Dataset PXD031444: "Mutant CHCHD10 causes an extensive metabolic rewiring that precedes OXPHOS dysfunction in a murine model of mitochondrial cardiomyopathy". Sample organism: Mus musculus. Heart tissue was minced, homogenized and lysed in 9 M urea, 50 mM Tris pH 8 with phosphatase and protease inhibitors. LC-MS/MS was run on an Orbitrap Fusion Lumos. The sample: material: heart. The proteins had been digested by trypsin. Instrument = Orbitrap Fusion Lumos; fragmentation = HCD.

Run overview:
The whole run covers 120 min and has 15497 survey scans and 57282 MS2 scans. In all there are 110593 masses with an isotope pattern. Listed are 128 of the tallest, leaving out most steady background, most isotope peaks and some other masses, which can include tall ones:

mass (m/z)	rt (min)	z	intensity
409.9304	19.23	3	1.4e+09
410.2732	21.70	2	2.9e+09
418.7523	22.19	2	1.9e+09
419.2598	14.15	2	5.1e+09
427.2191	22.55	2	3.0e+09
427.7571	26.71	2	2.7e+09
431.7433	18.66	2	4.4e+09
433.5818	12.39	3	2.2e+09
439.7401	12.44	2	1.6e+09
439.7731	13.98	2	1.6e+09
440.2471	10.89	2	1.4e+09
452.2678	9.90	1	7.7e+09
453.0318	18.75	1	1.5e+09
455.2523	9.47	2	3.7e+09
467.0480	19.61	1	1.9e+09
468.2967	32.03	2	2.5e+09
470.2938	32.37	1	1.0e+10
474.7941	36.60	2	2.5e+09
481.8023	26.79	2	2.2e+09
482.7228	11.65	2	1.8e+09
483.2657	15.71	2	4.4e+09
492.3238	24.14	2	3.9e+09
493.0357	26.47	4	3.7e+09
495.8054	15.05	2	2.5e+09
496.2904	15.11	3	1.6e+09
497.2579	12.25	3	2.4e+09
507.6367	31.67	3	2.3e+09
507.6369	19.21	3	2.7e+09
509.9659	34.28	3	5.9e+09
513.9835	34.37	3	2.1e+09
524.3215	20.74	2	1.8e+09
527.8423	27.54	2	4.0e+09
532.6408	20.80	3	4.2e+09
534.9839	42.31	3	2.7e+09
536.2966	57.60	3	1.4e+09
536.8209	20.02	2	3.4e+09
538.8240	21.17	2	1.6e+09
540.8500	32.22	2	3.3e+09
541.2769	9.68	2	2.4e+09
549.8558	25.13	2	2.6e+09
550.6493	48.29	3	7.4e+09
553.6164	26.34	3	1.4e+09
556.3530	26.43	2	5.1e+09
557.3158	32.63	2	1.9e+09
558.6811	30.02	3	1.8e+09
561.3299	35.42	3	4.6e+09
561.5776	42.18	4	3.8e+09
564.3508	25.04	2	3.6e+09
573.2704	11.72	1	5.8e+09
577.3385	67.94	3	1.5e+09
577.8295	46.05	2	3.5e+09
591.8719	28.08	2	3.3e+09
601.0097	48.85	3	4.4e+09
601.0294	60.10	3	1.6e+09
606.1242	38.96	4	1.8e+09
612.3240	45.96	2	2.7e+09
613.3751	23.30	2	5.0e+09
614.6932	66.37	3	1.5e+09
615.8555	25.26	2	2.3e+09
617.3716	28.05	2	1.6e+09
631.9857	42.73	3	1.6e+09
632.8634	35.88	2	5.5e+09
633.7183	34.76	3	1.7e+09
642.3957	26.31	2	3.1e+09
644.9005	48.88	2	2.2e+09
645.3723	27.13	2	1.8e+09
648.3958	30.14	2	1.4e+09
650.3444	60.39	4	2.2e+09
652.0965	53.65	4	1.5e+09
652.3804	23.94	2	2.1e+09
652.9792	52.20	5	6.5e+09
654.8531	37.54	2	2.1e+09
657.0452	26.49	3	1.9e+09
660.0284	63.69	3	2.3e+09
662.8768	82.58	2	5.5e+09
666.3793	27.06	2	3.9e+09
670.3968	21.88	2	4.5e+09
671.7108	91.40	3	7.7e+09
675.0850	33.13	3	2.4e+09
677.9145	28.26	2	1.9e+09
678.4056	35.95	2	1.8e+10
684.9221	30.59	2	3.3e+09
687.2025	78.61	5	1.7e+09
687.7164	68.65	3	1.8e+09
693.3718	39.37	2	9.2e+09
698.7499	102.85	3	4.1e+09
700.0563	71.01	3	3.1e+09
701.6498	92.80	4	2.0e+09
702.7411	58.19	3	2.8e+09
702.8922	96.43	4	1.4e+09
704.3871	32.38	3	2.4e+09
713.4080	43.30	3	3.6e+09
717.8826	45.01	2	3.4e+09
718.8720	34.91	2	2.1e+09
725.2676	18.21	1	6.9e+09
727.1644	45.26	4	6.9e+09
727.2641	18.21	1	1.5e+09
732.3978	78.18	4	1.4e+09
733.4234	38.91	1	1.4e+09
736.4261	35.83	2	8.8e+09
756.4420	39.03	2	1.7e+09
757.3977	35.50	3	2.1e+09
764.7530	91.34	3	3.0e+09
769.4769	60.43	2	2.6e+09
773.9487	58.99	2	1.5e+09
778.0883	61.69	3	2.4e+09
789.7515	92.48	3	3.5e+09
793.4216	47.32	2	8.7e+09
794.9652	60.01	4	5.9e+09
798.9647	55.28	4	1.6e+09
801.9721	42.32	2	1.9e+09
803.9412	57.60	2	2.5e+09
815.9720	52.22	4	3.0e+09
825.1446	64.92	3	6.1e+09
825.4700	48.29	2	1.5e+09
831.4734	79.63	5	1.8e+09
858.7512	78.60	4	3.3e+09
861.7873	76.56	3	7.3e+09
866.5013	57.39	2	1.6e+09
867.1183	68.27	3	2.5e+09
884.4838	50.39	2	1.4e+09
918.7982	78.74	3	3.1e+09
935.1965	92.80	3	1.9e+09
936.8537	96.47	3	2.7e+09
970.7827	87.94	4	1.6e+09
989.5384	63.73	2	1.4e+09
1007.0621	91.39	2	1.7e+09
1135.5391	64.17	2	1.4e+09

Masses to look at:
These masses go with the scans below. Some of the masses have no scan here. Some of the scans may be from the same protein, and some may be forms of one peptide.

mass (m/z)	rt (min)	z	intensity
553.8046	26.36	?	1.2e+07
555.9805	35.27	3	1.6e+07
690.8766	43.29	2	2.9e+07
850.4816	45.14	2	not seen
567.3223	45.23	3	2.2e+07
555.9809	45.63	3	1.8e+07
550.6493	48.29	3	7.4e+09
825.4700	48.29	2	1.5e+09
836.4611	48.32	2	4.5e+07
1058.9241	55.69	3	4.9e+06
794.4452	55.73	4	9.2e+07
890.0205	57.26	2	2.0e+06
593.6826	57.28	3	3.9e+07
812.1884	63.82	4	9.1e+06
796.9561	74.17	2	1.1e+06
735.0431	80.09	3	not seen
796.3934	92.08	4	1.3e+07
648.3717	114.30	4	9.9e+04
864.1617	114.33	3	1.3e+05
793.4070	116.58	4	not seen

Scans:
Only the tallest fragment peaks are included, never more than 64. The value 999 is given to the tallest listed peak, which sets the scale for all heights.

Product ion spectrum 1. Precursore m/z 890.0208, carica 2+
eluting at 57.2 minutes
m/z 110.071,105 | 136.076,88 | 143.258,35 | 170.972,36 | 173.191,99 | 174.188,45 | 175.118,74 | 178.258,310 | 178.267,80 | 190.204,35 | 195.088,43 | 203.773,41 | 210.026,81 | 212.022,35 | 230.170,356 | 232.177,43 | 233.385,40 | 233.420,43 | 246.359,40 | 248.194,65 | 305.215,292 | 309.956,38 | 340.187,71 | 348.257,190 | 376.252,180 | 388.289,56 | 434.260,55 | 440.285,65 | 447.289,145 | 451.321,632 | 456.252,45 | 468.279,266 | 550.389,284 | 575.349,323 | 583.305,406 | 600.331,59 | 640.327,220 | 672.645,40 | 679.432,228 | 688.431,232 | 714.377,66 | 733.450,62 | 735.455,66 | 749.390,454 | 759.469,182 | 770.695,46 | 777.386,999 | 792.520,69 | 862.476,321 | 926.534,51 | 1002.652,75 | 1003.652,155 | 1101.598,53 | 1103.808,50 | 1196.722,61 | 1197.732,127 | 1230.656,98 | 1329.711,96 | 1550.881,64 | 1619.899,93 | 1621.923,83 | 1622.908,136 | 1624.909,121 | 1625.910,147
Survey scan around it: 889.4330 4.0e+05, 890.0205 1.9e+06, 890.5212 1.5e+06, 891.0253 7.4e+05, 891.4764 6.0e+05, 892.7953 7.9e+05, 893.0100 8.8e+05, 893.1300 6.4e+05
What it could be:
#1 (tmtpro)-YDGHLPIEVK(tmtpro): 99%
Source protein: Nicotinamide phosphoribosyltransferase (Nampt, Q99KQ4)
Matched peaks:
ion	m/z
b4	777.386
y1	451.321
a4	749.390
b2	583.305
cleaved tag	305.215
y2	550.389
b1	468.279
y3	679.432
b3	640.327
imm(H)	110.071
imm(Y)	136.076
y6	1002.652
internal PIE	340.187
y4	792.520
a1	440.285

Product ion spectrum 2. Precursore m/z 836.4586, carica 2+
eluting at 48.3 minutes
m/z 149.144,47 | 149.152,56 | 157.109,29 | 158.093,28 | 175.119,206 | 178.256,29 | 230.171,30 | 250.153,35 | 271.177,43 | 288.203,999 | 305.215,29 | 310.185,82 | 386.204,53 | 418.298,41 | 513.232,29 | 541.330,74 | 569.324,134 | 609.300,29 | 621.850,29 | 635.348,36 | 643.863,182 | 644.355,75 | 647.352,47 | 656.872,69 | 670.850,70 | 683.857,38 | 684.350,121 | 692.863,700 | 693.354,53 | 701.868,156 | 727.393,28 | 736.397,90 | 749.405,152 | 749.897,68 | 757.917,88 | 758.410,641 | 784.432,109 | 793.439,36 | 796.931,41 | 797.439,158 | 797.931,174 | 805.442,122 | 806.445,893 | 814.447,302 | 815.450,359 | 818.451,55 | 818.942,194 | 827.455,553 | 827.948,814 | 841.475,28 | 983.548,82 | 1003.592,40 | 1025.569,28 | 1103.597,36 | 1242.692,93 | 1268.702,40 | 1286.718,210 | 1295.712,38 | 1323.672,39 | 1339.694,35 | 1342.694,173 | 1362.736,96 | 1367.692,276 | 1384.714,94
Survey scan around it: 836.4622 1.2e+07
What it could be:
#1 (tmtpro)-LEAQTRPFDIR and a sodium ion in place of a proton (+21.982 Da), position not fixed by the fragments: 90%
Source protein: Myosin-6 (Myh6, Q02566)
Matched peaks:
ion	m/z
y2	288.203
prec-NH3++	827.948
b9++	692.863
prec-H2O++	827.455
b9-NH3	1367.692
y1	175.119
b10++	749.405
b2	569.324
b9-NH3++	684.350
b9	1384.714
a2	541.330
y3-NH3	386.204
y5	647.352
y2-NH3	271.177
b1	418.298
b9-H2O++	683.857
b8++	635.348
y9	1103.597
cleaved tag	305.215
y1-H2O	157.109
y1-NH3	158.093
b6	1025.569

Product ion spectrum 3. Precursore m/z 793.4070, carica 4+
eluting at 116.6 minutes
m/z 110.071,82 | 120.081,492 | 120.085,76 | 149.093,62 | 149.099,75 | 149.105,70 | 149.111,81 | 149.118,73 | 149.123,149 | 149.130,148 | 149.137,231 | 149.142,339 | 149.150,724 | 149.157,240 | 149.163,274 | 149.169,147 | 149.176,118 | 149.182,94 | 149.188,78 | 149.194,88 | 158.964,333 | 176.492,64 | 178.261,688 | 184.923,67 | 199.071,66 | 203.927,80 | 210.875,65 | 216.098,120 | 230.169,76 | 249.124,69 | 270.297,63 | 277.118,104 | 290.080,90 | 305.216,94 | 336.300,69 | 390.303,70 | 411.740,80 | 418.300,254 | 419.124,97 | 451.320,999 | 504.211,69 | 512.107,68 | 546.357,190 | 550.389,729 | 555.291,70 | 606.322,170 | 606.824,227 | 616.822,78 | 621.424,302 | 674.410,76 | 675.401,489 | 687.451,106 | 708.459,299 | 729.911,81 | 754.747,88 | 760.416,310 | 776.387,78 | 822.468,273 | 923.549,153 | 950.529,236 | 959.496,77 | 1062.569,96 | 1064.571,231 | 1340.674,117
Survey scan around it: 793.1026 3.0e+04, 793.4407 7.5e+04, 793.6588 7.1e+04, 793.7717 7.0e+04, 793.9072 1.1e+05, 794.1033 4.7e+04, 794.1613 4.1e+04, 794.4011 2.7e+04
What it could be:
#1 (tmtpro)-LQEFQNFEQTFEEC(cam)ISQSAVK(tmtpro): 99%
Source protein: Mitofusin-1 (Mfn1, Q811U4)
Matched peaks:
ion	m/z
y1	451.320
y2	550.389
imm(F)	120.081
b3	675.401
y3	621.424
y4	708.459
b4	822.468
b1	418.300
b5	950.529
b6	1064.571
b2	546.357
y6	923.549
internal SQ	216.098
b8	1340.674
internal EF	277.118
internal EEC(cam)	419.124
cleaved tag	305.216
internal EC(cam)	290.080
a1	390.303
internal TF	249.124

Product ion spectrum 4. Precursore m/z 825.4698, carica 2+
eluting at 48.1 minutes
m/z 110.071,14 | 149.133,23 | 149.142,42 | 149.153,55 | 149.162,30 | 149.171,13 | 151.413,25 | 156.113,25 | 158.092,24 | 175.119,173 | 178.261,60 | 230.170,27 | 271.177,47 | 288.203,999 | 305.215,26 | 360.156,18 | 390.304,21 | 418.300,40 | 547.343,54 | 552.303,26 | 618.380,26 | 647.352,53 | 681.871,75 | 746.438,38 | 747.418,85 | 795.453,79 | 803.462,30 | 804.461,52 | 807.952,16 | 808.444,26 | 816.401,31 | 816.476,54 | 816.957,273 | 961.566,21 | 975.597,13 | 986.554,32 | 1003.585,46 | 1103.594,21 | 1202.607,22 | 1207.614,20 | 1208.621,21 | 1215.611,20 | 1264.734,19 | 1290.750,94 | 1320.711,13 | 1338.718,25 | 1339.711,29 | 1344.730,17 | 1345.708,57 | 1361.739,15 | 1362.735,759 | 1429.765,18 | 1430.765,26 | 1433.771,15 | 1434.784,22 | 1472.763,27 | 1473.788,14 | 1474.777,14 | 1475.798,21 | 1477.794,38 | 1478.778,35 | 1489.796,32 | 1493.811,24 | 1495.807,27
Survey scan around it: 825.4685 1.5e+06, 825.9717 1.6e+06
Compared with scan 2, the neutral mass is about 21.98 Da lighter. The peaks in common include scan 2's b1, y1, y2, y5 and y9. Shifted by that mass, divided by the ion's charge: scan 2's b2 to 547.343, b6 to 1003.585, b9 to 1362.735, b9++ to 681.871.
What it could be:
#1 (tmtpro)-LEAQTRPFDIR: 99%
Source protein: Myosin-6 (Myh6, Q02566)
Matched peaks:
ion	m/z
y2	288.203
b9	1362.735
prec-NH3++	816.957
y1	175.119
b9++	681.871
b9-NH3	1345.708
b2	547.343
y5	647.352
y2-NH3	271.177
b6	1003.585
b1	418.300
b4	746.438
b6-NH3	986.554
y6	803.462
cleaved tag	305.215
b3	618.380
y9++	552.303
y1-NH3	158.092
a1	390.304
y9	1103.594
y10-NH3	1215.611
internal PFD	360.156
b9-H2O	1344.730
a6	975.597

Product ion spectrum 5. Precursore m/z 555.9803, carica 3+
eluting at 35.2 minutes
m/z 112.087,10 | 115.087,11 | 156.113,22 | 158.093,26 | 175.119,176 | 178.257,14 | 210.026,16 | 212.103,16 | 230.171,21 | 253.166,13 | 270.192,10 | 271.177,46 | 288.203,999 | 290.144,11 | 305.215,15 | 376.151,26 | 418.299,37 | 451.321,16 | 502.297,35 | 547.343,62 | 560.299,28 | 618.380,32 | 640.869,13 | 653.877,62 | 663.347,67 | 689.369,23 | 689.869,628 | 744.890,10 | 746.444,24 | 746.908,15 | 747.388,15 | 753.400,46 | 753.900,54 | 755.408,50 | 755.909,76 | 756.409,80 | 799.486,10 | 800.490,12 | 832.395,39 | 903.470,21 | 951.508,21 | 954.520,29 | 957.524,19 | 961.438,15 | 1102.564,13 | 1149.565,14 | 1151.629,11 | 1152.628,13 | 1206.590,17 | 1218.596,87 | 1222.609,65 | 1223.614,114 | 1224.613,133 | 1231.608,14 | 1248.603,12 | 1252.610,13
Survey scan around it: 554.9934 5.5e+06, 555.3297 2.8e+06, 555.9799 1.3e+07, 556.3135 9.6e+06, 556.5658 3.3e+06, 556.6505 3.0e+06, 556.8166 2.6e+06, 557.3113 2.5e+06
Relative to scan 4, the neutral mass is about 15.99 Da heavier. The peaks in common include scan 4's b1, b2, b3, b4, y1 and y2. Moved by the same mass, divided by the ion's charge: scan 4's b9++ to 689.869, y5 to 663.347, y9++ to 560.299.
What it could be:
#1 (tmtpro)-LEAQTRP(ox)FDIR: 70%
#2 anything else: 30%
Source protein: Myosin-6 (Myh6, Q02566), if the peptide is right
Matched peaks:
ion	m/z
y2	288.203
b9++	689.869
y1	175.119
y5	663.347
b2	547.343
y2-NH3	271.177
b1	418.299
b6++	502.297
b3	618.380
y9++	560.299
y1-NH3	158.093
internal P(ox)FD	376.151
b4	746.444
y7-NH3	903.470
cleaved tag	305.215
y10-NH3	1231.608
y9-NH3	1102.564
y2-H2O	270.192
imm(R-NH3)	112.087

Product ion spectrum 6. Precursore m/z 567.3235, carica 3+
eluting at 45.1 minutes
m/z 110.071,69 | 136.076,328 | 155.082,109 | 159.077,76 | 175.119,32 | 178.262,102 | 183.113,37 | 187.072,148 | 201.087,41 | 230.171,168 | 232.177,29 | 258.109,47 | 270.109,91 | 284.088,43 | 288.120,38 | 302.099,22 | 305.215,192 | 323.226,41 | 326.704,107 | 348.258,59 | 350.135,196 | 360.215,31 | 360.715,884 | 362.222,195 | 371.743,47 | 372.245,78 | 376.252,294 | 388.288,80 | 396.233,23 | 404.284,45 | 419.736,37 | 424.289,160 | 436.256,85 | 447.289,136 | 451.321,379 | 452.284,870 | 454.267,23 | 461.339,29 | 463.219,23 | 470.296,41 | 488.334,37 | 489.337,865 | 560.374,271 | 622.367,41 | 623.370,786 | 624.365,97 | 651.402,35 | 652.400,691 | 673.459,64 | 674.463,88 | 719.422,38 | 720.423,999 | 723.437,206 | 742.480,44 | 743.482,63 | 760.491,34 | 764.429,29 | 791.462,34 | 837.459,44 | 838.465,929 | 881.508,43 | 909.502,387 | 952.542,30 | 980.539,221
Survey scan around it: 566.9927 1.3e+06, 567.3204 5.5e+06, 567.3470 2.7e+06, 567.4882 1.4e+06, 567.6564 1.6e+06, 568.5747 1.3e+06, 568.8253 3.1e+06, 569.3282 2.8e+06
What it could be:
#1 (tmtpro)-ALYADAAPGDK(tmtpro): 99%
Source protein: Isoform 2 of Sarcalumenin (Srl, Q7TQ48-1)
Matched peaks:
ion	m/z
y4	720.423
b5	838.465
y4++	360.715
b2	489.337
y3	623.370
b3	652.400
b6	909.502
y1	451.321
imm(Y)	136.076
b1	376.252
b7	980.539
b4	723.437
internal YAD	350.135
cleaved tag	305.215
internal AD	187.072
internal PG	155.082
internal PGD	270.109
internal AD-CO	159.077
a1	348.258
internal ADA	258.109
a6	881.508
y5	791.462
a7	952.542
a2	461.339
y5++	396.233
internal LYAD	463.219

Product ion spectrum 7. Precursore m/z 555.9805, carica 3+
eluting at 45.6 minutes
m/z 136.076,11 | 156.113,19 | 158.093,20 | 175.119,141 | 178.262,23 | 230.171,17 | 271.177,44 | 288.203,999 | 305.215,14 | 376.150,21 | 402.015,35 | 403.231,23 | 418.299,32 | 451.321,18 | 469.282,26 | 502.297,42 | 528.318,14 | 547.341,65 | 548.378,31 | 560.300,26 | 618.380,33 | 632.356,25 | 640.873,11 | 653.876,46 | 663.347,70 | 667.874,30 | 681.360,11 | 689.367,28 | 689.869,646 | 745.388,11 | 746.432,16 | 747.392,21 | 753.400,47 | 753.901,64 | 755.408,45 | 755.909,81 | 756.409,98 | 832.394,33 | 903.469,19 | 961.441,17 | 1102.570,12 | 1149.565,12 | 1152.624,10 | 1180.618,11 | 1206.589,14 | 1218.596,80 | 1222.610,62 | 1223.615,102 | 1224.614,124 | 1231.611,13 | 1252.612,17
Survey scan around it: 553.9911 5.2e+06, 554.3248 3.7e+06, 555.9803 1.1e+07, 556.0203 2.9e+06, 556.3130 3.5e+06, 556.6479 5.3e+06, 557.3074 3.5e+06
Compared with scan 4, this peptide measures about 15.99 Da heavier. Recurring here: scan 4's b1, b2, b3, b4, y1 and y2. Moved by the same mass, divided by the ion's charge: that scan's b9++ to 689.869, y5 to 663.347, y9++ to 560.300.
What it could be:
#1 (tmtpro)-LEAQTRP(ox)FDIR: 75%
#2 anything else: 25%
Source protein: Myosin-6 (Myh6, Q02566), if the peptide is right
Matched peaks:
ion	m/z
y2	288.203
b9++	689.869
y1	175.119
y5	663.347
b2	547.341
y2-NH3	271.177
b6++	502.297
b3	618.380
b1	418.299
y9++	560.300
b8++	632.356
y3	403.231
internal P(ox)FD	376.150
y1-NH3	158.093
y7-NH3	903.469
b4	746.432
cleaved tag	305.215
y10-NH3	1231.611
y9-NH3	1102.570
b9-NH3++	681.360

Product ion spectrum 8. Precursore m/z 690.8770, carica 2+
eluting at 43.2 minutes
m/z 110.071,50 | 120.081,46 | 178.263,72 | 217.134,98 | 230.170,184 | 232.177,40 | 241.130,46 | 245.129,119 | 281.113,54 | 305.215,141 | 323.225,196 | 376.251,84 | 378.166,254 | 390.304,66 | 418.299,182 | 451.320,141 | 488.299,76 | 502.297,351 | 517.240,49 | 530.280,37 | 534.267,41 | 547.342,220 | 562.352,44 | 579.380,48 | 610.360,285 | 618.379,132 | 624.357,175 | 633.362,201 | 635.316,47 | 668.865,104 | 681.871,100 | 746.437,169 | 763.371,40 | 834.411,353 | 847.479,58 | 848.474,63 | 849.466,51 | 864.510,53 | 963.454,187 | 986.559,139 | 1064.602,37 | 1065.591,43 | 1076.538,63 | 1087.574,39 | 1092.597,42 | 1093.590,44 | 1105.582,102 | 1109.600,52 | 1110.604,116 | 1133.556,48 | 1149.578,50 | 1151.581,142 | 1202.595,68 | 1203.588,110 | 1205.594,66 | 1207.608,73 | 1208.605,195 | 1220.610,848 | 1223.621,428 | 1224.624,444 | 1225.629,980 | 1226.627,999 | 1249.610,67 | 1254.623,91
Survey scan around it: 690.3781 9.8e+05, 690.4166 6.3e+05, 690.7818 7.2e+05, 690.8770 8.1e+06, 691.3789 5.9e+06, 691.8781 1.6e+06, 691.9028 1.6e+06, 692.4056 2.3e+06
Relative to scan 4, this peptide measures about 269.19 Da lighter. The peaks in common include scan 4's b1, b2, b3 and b4. Shifted by that mass: that scan's y5 to 378.166 (y3 here), y6 to 534.267 (y4 here), y9 to 834.411 (y7 here).
What it could be:
#1 (tmtpro)-LEAQTRPFD: 99%
Source protein: Myosin-6 (Myh6, Q02566) (or a close relative)
Matched peaks:
ion	m/z
y7	834.411
b6++	502.297
y3	378.166
b2	547.342
y8	963.454
b1	418.299
b8++	624.357
b4	746.437
cleaved tag	305.215
b6-NH3	986.559
b3	618.379
prec-H2O++	681.871
a1	390.304
b5	847.479
y2	281.113
y4-NH3	517.240
y5	635.316
imm(F)	120.081
y4	534.267
y6	763.371

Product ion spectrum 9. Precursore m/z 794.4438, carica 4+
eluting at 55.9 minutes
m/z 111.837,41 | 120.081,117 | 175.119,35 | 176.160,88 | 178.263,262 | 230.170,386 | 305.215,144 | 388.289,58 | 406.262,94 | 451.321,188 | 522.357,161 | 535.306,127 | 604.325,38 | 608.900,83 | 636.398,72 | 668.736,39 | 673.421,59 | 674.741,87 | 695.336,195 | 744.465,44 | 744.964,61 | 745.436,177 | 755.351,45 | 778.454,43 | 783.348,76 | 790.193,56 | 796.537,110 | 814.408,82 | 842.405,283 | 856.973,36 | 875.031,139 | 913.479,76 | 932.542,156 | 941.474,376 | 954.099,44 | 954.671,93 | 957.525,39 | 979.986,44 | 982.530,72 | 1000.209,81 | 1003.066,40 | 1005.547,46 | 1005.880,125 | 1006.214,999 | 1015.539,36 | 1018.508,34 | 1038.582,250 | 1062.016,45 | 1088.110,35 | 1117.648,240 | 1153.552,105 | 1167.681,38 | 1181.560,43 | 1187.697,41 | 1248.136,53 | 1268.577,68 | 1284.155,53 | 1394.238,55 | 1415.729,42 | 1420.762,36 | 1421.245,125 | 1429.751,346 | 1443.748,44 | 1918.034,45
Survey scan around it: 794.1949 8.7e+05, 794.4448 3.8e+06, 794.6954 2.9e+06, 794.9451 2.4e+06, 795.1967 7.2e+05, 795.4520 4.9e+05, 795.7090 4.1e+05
What it could be:
#1 (tmtpro)-TEC(cam)FVPDDK(tmtpro)EEYVK(tmtpro)AK(tmtpro): 99%
Source protein: Myosin-6 (Myh6, Q02566)
Matched peaks:
ion	m/z
b5	941.474
b4	842.405
y11++	1117.648
b3	695.336
y1	451.321
y11+++	745.436
y2	522.357
cleaved tag	305.215
b2	535.306
imm(F)	120.081
b7	1153.552
b1	406.262
y9+++	674.741
y5++	608.900
a4	814.408
a5	913.479
y8+++	636.398
b8	1268.577
y6++	673.421
prec-NH3++++	790.193
y8++	954.099
b11++	979.986
y12+++	778.454
internal PDDK(tmtpro)EE	1018.508

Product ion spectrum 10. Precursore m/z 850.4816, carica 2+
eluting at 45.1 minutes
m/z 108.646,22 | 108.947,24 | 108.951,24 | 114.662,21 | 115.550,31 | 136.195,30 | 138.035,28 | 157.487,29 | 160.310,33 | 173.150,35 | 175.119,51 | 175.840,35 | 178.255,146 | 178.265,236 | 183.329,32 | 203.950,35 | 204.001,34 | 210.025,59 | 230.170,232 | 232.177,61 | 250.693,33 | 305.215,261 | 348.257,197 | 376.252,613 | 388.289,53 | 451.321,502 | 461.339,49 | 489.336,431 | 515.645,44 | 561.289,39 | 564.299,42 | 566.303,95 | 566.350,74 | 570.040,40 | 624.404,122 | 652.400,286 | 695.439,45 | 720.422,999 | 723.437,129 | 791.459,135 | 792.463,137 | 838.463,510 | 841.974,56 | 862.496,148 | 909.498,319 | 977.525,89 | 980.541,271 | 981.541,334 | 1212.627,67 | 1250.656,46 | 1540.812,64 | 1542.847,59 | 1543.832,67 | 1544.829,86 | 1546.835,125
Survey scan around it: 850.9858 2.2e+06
The same neutral mass as scan 6, in a different charge state and at about the same time. Recurring here: scan 6's b3, b4, b5, b6, b7, y1, y4 and y5.
What it could be:
#1 (tmtpro)-ALYADAAPGDK(tmtpro): 99%
Source protein: Isoform 2 of Sarcalumenin (Srl, Q7TQ48-1)
Matched peaks:
ion	m/z
y4	720.422
b1	376.252
b5	838.463
y1	451.321
b2	489.336
b7 isotope	981.541
b6	909.498
b3	652.400
b7	980.541
cleaved tag	305.215
a1	348.257
y6	862.496
y5 isotope	792.463
y5	791.459
b4	723.437
a3	624.404
y7	977.525
y2	566.350
prec-NH3++	841.974
a2	461.339
a4	695.439

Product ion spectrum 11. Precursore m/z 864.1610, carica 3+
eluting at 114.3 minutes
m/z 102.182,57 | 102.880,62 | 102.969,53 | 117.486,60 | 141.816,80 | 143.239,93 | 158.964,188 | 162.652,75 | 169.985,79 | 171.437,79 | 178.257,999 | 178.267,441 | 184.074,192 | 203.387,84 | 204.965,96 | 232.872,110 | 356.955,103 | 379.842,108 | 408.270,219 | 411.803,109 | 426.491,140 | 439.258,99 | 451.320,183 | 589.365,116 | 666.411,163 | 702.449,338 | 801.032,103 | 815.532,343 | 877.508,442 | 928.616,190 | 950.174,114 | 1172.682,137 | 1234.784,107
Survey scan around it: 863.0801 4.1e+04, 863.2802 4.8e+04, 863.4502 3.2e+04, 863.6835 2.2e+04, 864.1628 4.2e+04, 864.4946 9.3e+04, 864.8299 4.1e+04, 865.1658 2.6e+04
What it could be:
#1 (tmtpro)-GLGGILLEDIEEGLPNSQK(tmtpro): 90%
Source protein: General transcription factor IIE subunit 2 (Gtf2e2, Q9D902)
Matched peaks:
ion	m/z
y5	877.508
b6	815.532
b5	702.449
b7	928.616
y1	451.320
y3	666.411
b9	1172.682
b4	589.365
y5++	439.258

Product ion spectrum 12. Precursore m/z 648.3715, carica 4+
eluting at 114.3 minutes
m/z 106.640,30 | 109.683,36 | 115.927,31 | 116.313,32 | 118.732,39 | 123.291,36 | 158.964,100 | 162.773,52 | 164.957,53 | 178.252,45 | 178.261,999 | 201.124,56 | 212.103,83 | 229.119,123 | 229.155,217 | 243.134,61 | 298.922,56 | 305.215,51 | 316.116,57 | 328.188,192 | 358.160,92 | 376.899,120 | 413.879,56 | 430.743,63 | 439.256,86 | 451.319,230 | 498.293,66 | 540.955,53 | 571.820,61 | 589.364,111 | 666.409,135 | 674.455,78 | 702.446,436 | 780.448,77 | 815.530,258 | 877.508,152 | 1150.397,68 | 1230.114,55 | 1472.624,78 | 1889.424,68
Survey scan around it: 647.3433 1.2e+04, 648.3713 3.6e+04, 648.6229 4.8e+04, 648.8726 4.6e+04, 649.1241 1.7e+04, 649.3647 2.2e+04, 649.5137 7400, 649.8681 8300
Same neutral mass as scan 11, in a different charge state and at about the same time. Shared peaks include that scan's b4, b5, b6, y1, y3, y5 and y5++.
What it could be:
#1 (tmtpro)-GLGGILLEDIEEGLPNSQK(tmtpro): 90%
Source protein: General transcription factor IIE subunit 2 (Gtf2e2, Q9D902)
Matched peaks:
ion	m/z
b5	702.446
b6	815.530
y1	451.319
y5	877.508
y3	666.409
b4	589.364
internal LED	358.160
y5++	439.256
a5	674.455
y4	780.448
y5-NH3++	430.743
internal EEG	316.116
cleaved tag	305.215

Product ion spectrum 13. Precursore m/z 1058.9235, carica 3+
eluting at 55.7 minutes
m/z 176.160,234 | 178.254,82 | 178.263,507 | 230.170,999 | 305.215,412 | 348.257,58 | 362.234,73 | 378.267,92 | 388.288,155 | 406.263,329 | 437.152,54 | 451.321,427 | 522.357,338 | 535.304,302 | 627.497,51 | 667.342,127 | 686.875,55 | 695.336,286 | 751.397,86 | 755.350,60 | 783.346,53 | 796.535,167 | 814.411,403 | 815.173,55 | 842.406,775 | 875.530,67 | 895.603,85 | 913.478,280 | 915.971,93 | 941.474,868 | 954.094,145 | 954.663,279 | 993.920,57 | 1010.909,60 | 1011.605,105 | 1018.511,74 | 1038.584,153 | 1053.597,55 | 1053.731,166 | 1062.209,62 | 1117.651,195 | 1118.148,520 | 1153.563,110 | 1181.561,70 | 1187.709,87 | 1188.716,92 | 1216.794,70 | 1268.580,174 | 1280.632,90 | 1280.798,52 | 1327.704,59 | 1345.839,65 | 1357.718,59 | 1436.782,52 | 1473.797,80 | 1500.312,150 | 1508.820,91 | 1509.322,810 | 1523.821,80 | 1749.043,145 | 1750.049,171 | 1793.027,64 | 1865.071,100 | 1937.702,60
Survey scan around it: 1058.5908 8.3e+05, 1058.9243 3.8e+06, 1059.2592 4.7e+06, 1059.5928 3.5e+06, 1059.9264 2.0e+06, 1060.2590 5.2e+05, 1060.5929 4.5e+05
Same neutral mass as scan 9, in a different charge state and at about the same time. Recurring here: scan 9's b4, b5, b7, b8, y1, y2, y8++ and y11++.
What it could be:
#1 (tmtpro)-TEC(cam)FVPDDK(tmtpro)EEYVK(tmtpro)AK(tmtpro): 99%
Source protein: Myosin-6 (Myh6, Q02566)
Matched peaks:
ion	m/z
b5	941.474
b4	842.406
y1	451.321
cleaved tag	305.215
a4	814.411
y2	522.357
b1	406.263
b2	535.304
b3	695.336
a5	913.478
y3	954.663
y11++	1117.651
b8	1268.580
y4	1053.731
y8++	954.094
a3	667.342
b7	1153.563
y9++	1011.605
a1	378.267
y5	1216.794
y6	1345.839
internal EC(cam)F	437.152

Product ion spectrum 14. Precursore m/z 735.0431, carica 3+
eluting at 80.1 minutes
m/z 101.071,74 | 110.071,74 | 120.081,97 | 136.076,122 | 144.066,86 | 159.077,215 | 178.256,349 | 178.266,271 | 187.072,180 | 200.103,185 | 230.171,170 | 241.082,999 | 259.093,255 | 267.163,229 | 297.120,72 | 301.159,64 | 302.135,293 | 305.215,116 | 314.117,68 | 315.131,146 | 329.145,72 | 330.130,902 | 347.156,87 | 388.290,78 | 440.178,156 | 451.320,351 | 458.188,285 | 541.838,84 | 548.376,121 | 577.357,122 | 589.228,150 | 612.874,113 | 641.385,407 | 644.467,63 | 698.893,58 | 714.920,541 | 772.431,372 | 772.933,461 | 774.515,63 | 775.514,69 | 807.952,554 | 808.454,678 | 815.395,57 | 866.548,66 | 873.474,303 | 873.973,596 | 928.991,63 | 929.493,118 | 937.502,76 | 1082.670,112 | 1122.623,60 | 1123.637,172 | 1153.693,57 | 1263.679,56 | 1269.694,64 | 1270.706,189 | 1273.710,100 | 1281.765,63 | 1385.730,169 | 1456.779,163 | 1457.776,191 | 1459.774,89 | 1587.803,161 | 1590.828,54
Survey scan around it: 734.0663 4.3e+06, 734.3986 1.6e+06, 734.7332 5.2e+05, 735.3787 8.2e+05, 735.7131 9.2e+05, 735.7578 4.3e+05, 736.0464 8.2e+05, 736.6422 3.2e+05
What it could be:
#1 (ac)-TDAQMADFGAAAQYLRK(tmtpro): 99%
Source protein: Myosin-6 (Myh6, Q02566)
Matched peaks:
ion	m/z
b2-H2O	241.082
b3	330.130
y12++ isotope	808.454
y13++ isotope	873.973
y12++	807.952
y10++	714.920
y11++ isotope	772.933
y9++	641.385
y11++	772.431
y1	451.320
y13++	873.474
a3	302.135
b4	458.188
b2	259.093
internal DA-CO	159.077
internal AQ	200.103
internal DA	187.072
b4-H2O	440.178
b5	589.228
internal DAQ	315.131
y7++	577.357
imm(Y)	136.076
y14-NH3++ isotope	929.493
cleaved tag	305.215
y8++	612.874
y6	1082.670
imm(F)	120.081
b1	144.066
y6++	541.838
y14++	937.502
imm(Q)	101.071
y4-NH3	866.548
y9	1281.765
y14-NH3++	928.991
y7	1153.693

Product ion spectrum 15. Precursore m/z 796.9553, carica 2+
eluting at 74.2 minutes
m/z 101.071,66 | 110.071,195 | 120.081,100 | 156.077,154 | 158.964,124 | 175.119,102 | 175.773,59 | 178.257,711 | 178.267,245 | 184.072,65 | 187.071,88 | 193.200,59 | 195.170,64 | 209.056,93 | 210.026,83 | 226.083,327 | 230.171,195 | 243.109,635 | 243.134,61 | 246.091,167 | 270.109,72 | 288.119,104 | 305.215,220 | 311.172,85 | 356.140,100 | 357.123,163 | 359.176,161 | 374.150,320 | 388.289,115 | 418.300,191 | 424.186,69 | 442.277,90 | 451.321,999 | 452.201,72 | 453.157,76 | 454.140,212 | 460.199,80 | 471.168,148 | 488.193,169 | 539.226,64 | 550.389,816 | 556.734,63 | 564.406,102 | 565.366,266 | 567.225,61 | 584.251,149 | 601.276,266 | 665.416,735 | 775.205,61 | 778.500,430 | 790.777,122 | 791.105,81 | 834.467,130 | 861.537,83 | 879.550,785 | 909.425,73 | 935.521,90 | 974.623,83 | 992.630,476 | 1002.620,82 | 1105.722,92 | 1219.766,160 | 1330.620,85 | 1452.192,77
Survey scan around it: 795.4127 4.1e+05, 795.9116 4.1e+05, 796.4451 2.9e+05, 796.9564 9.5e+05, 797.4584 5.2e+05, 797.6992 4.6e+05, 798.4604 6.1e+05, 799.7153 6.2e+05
What it could be:
#1 NQMNLLTLDVK(tmtpro): 99%
Source protein: Mitofusin-1 (Mfn1, Q811U4)
Matched peaks:
ion	m/z
y1	451.321
y2	550.389
y5	879.550
y3	665.416
b2	243.109
y6	992.630
y4	778.500
b2-NH3	226.083
b3	374.150
b5	601.276
cleaved tag	305.215
b4	488.193
internal MN	246.091
b3-NH3	357.123
internal MNL	359.176
y8	1219.766
b5-NH3	584.251
b4-NH3	471.168
b3-H2O	356.140
y7	1105.722
y5-H2O	861.537
y6-H2O	974.623
a4	460.199
imm(Q)	101.071

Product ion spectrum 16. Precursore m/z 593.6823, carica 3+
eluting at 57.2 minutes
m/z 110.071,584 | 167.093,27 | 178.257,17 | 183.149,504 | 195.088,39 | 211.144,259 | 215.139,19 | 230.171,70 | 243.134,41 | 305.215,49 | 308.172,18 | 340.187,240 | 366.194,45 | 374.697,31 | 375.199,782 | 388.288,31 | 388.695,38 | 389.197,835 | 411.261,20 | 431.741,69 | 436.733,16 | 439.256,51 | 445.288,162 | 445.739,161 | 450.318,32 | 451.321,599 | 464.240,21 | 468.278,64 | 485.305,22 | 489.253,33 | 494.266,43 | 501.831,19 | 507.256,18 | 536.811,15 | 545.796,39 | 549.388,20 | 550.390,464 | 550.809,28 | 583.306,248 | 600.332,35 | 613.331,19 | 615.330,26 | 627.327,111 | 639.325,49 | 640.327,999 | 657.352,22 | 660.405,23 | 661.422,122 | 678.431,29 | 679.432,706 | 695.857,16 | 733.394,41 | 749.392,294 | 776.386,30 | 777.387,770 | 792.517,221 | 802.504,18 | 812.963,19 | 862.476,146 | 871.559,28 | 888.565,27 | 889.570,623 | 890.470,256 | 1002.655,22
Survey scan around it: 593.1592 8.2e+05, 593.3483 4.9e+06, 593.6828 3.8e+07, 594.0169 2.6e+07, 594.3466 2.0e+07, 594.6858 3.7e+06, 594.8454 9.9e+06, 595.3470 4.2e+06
Same neutral mass as scan 1, at another charge and at about the same time. Shared peaks include scan 1's b2, b3, b4, y1, y2, y3, y4 and y6.
What it could be:
#1 (tmtpro)-YDGHLPIEVK(tmtpro): 99%
Source protein: Nicotinamide phosphoribosyltransferase (Nampt, Q99KQ4)
Matched peaks:
ion	m/z
b3	640.327
b4++	389.197
b4	777.387
y3	679.432
y5	889.570
y1	451.321
imm(H)	110.071
internal LP-CO	183.149
y2	550.390
a4	749.392
internal LP	211.144
b5	890.470
b2	583.306
internal PIE	340.187
y4	792.517
y5++	445.288
b5++	445.739
a5	862.476
y3-H2O	661.422
b1	468.278
internal PIEV	439.256
cleaved tag	305.215
b6++	494.266
internal IE	243.134
internal GH	195.088
y5-H2O	871.559
b7++	550.809
internal GH-CO	167.093
b8++	615.330
y6	1002.655
y6++	501.831
internal IE-CO	215.139
internal GHL	308.172
b5-H2O++	436.733

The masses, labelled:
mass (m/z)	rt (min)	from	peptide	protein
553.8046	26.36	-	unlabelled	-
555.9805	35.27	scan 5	(tmtpro)-LEAQTRP(ox)FDIR (uncertain)	Myh6, if the peptide is right
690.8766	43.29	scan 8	(tmtpro)-LEAQTRPFD	Myh6 (or a close relative)
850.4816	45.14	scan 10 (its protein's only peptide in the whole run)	(tmtpro)-ALYADAAPGDK(tmtpro)	Srl (rests on one peptide)
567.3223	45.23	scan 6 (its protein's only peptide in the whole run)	(tmtpro)-ALYADAAPGDK(tmtpro)	Srl (rests on one peptide)
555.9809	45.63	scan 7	(tmtpro)-LEAQTRP(ox)FDIR (uncertain)	Myh6, if the peptide is right
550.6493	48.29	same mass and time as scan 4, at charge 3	(tmtpro)-LEAQTRPFDIR	Myh6
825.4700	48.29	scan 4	(tmtpro)-LEAQTRPFDIR	Myh6
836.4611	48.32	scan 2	(tmtpro)-LEAQTRPFDIR and a sodium ion in place of a proton (+21.982 Da), position not fixed by the fragments	Myh6
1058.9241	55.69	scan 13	(tmtpro)-TEC(cam)FVPDDK(tmtpro)EEYVK(tmtpro)AK(tmtpro)	Myh6
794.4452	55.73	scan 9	(tmtpro)-TEC(cam)FVPDDK(tmtpro)EEYVK(tmtpro)AK(tmtpro)	Myh6
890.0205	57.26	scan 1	(tmtpro)-YDGHLPIEVK(tmtpro)	Nampt
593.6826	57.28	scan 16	(tmtpro)-YDGHLPIEVK(tmtpro)	Nampt
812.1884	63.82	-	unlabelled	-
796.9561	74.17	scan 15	NQMNLLTLDVK(tmtpro)	Mfn1
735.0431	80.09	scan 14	(ac)-TDAQMADFGAAAQYLRK(tmtpro)	Myh6
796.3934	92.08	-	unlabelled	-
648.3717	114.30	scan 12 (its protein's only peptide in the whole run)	(tmtpro)-GLGGILLEDIEEGLPNSQK(tmtpro)	Gtf2e2 (rests on one peptide)
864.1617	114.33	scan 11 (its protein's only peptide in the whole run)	(tmtpro)-GLGGILLEDIEEGLPNSQK(tmtpro)	Gtf2e2 (rests on one peptide)
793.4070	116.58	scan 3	(tmtpro)-LQEFQNFEQTFEEC(cam)ISQSAVK(tmtpro)	Mfn1

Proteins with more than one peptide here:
- Scans 2, 4, 8, 9, 13 and 14: 4 peptides of Myosin-6 (Myh6, Q02566). These scans cover residues 2-18 and 24-50 of its 1938 residues. 1 of the peptides could also come from a close relative. Scans 5 and 7 may belong here too.
- Scans 3 and 15: 2 peptides of Mitofusin-1 (Mfn1, Q811U4). These scans cover residues 314-334 and 385-395 of its 741 residues.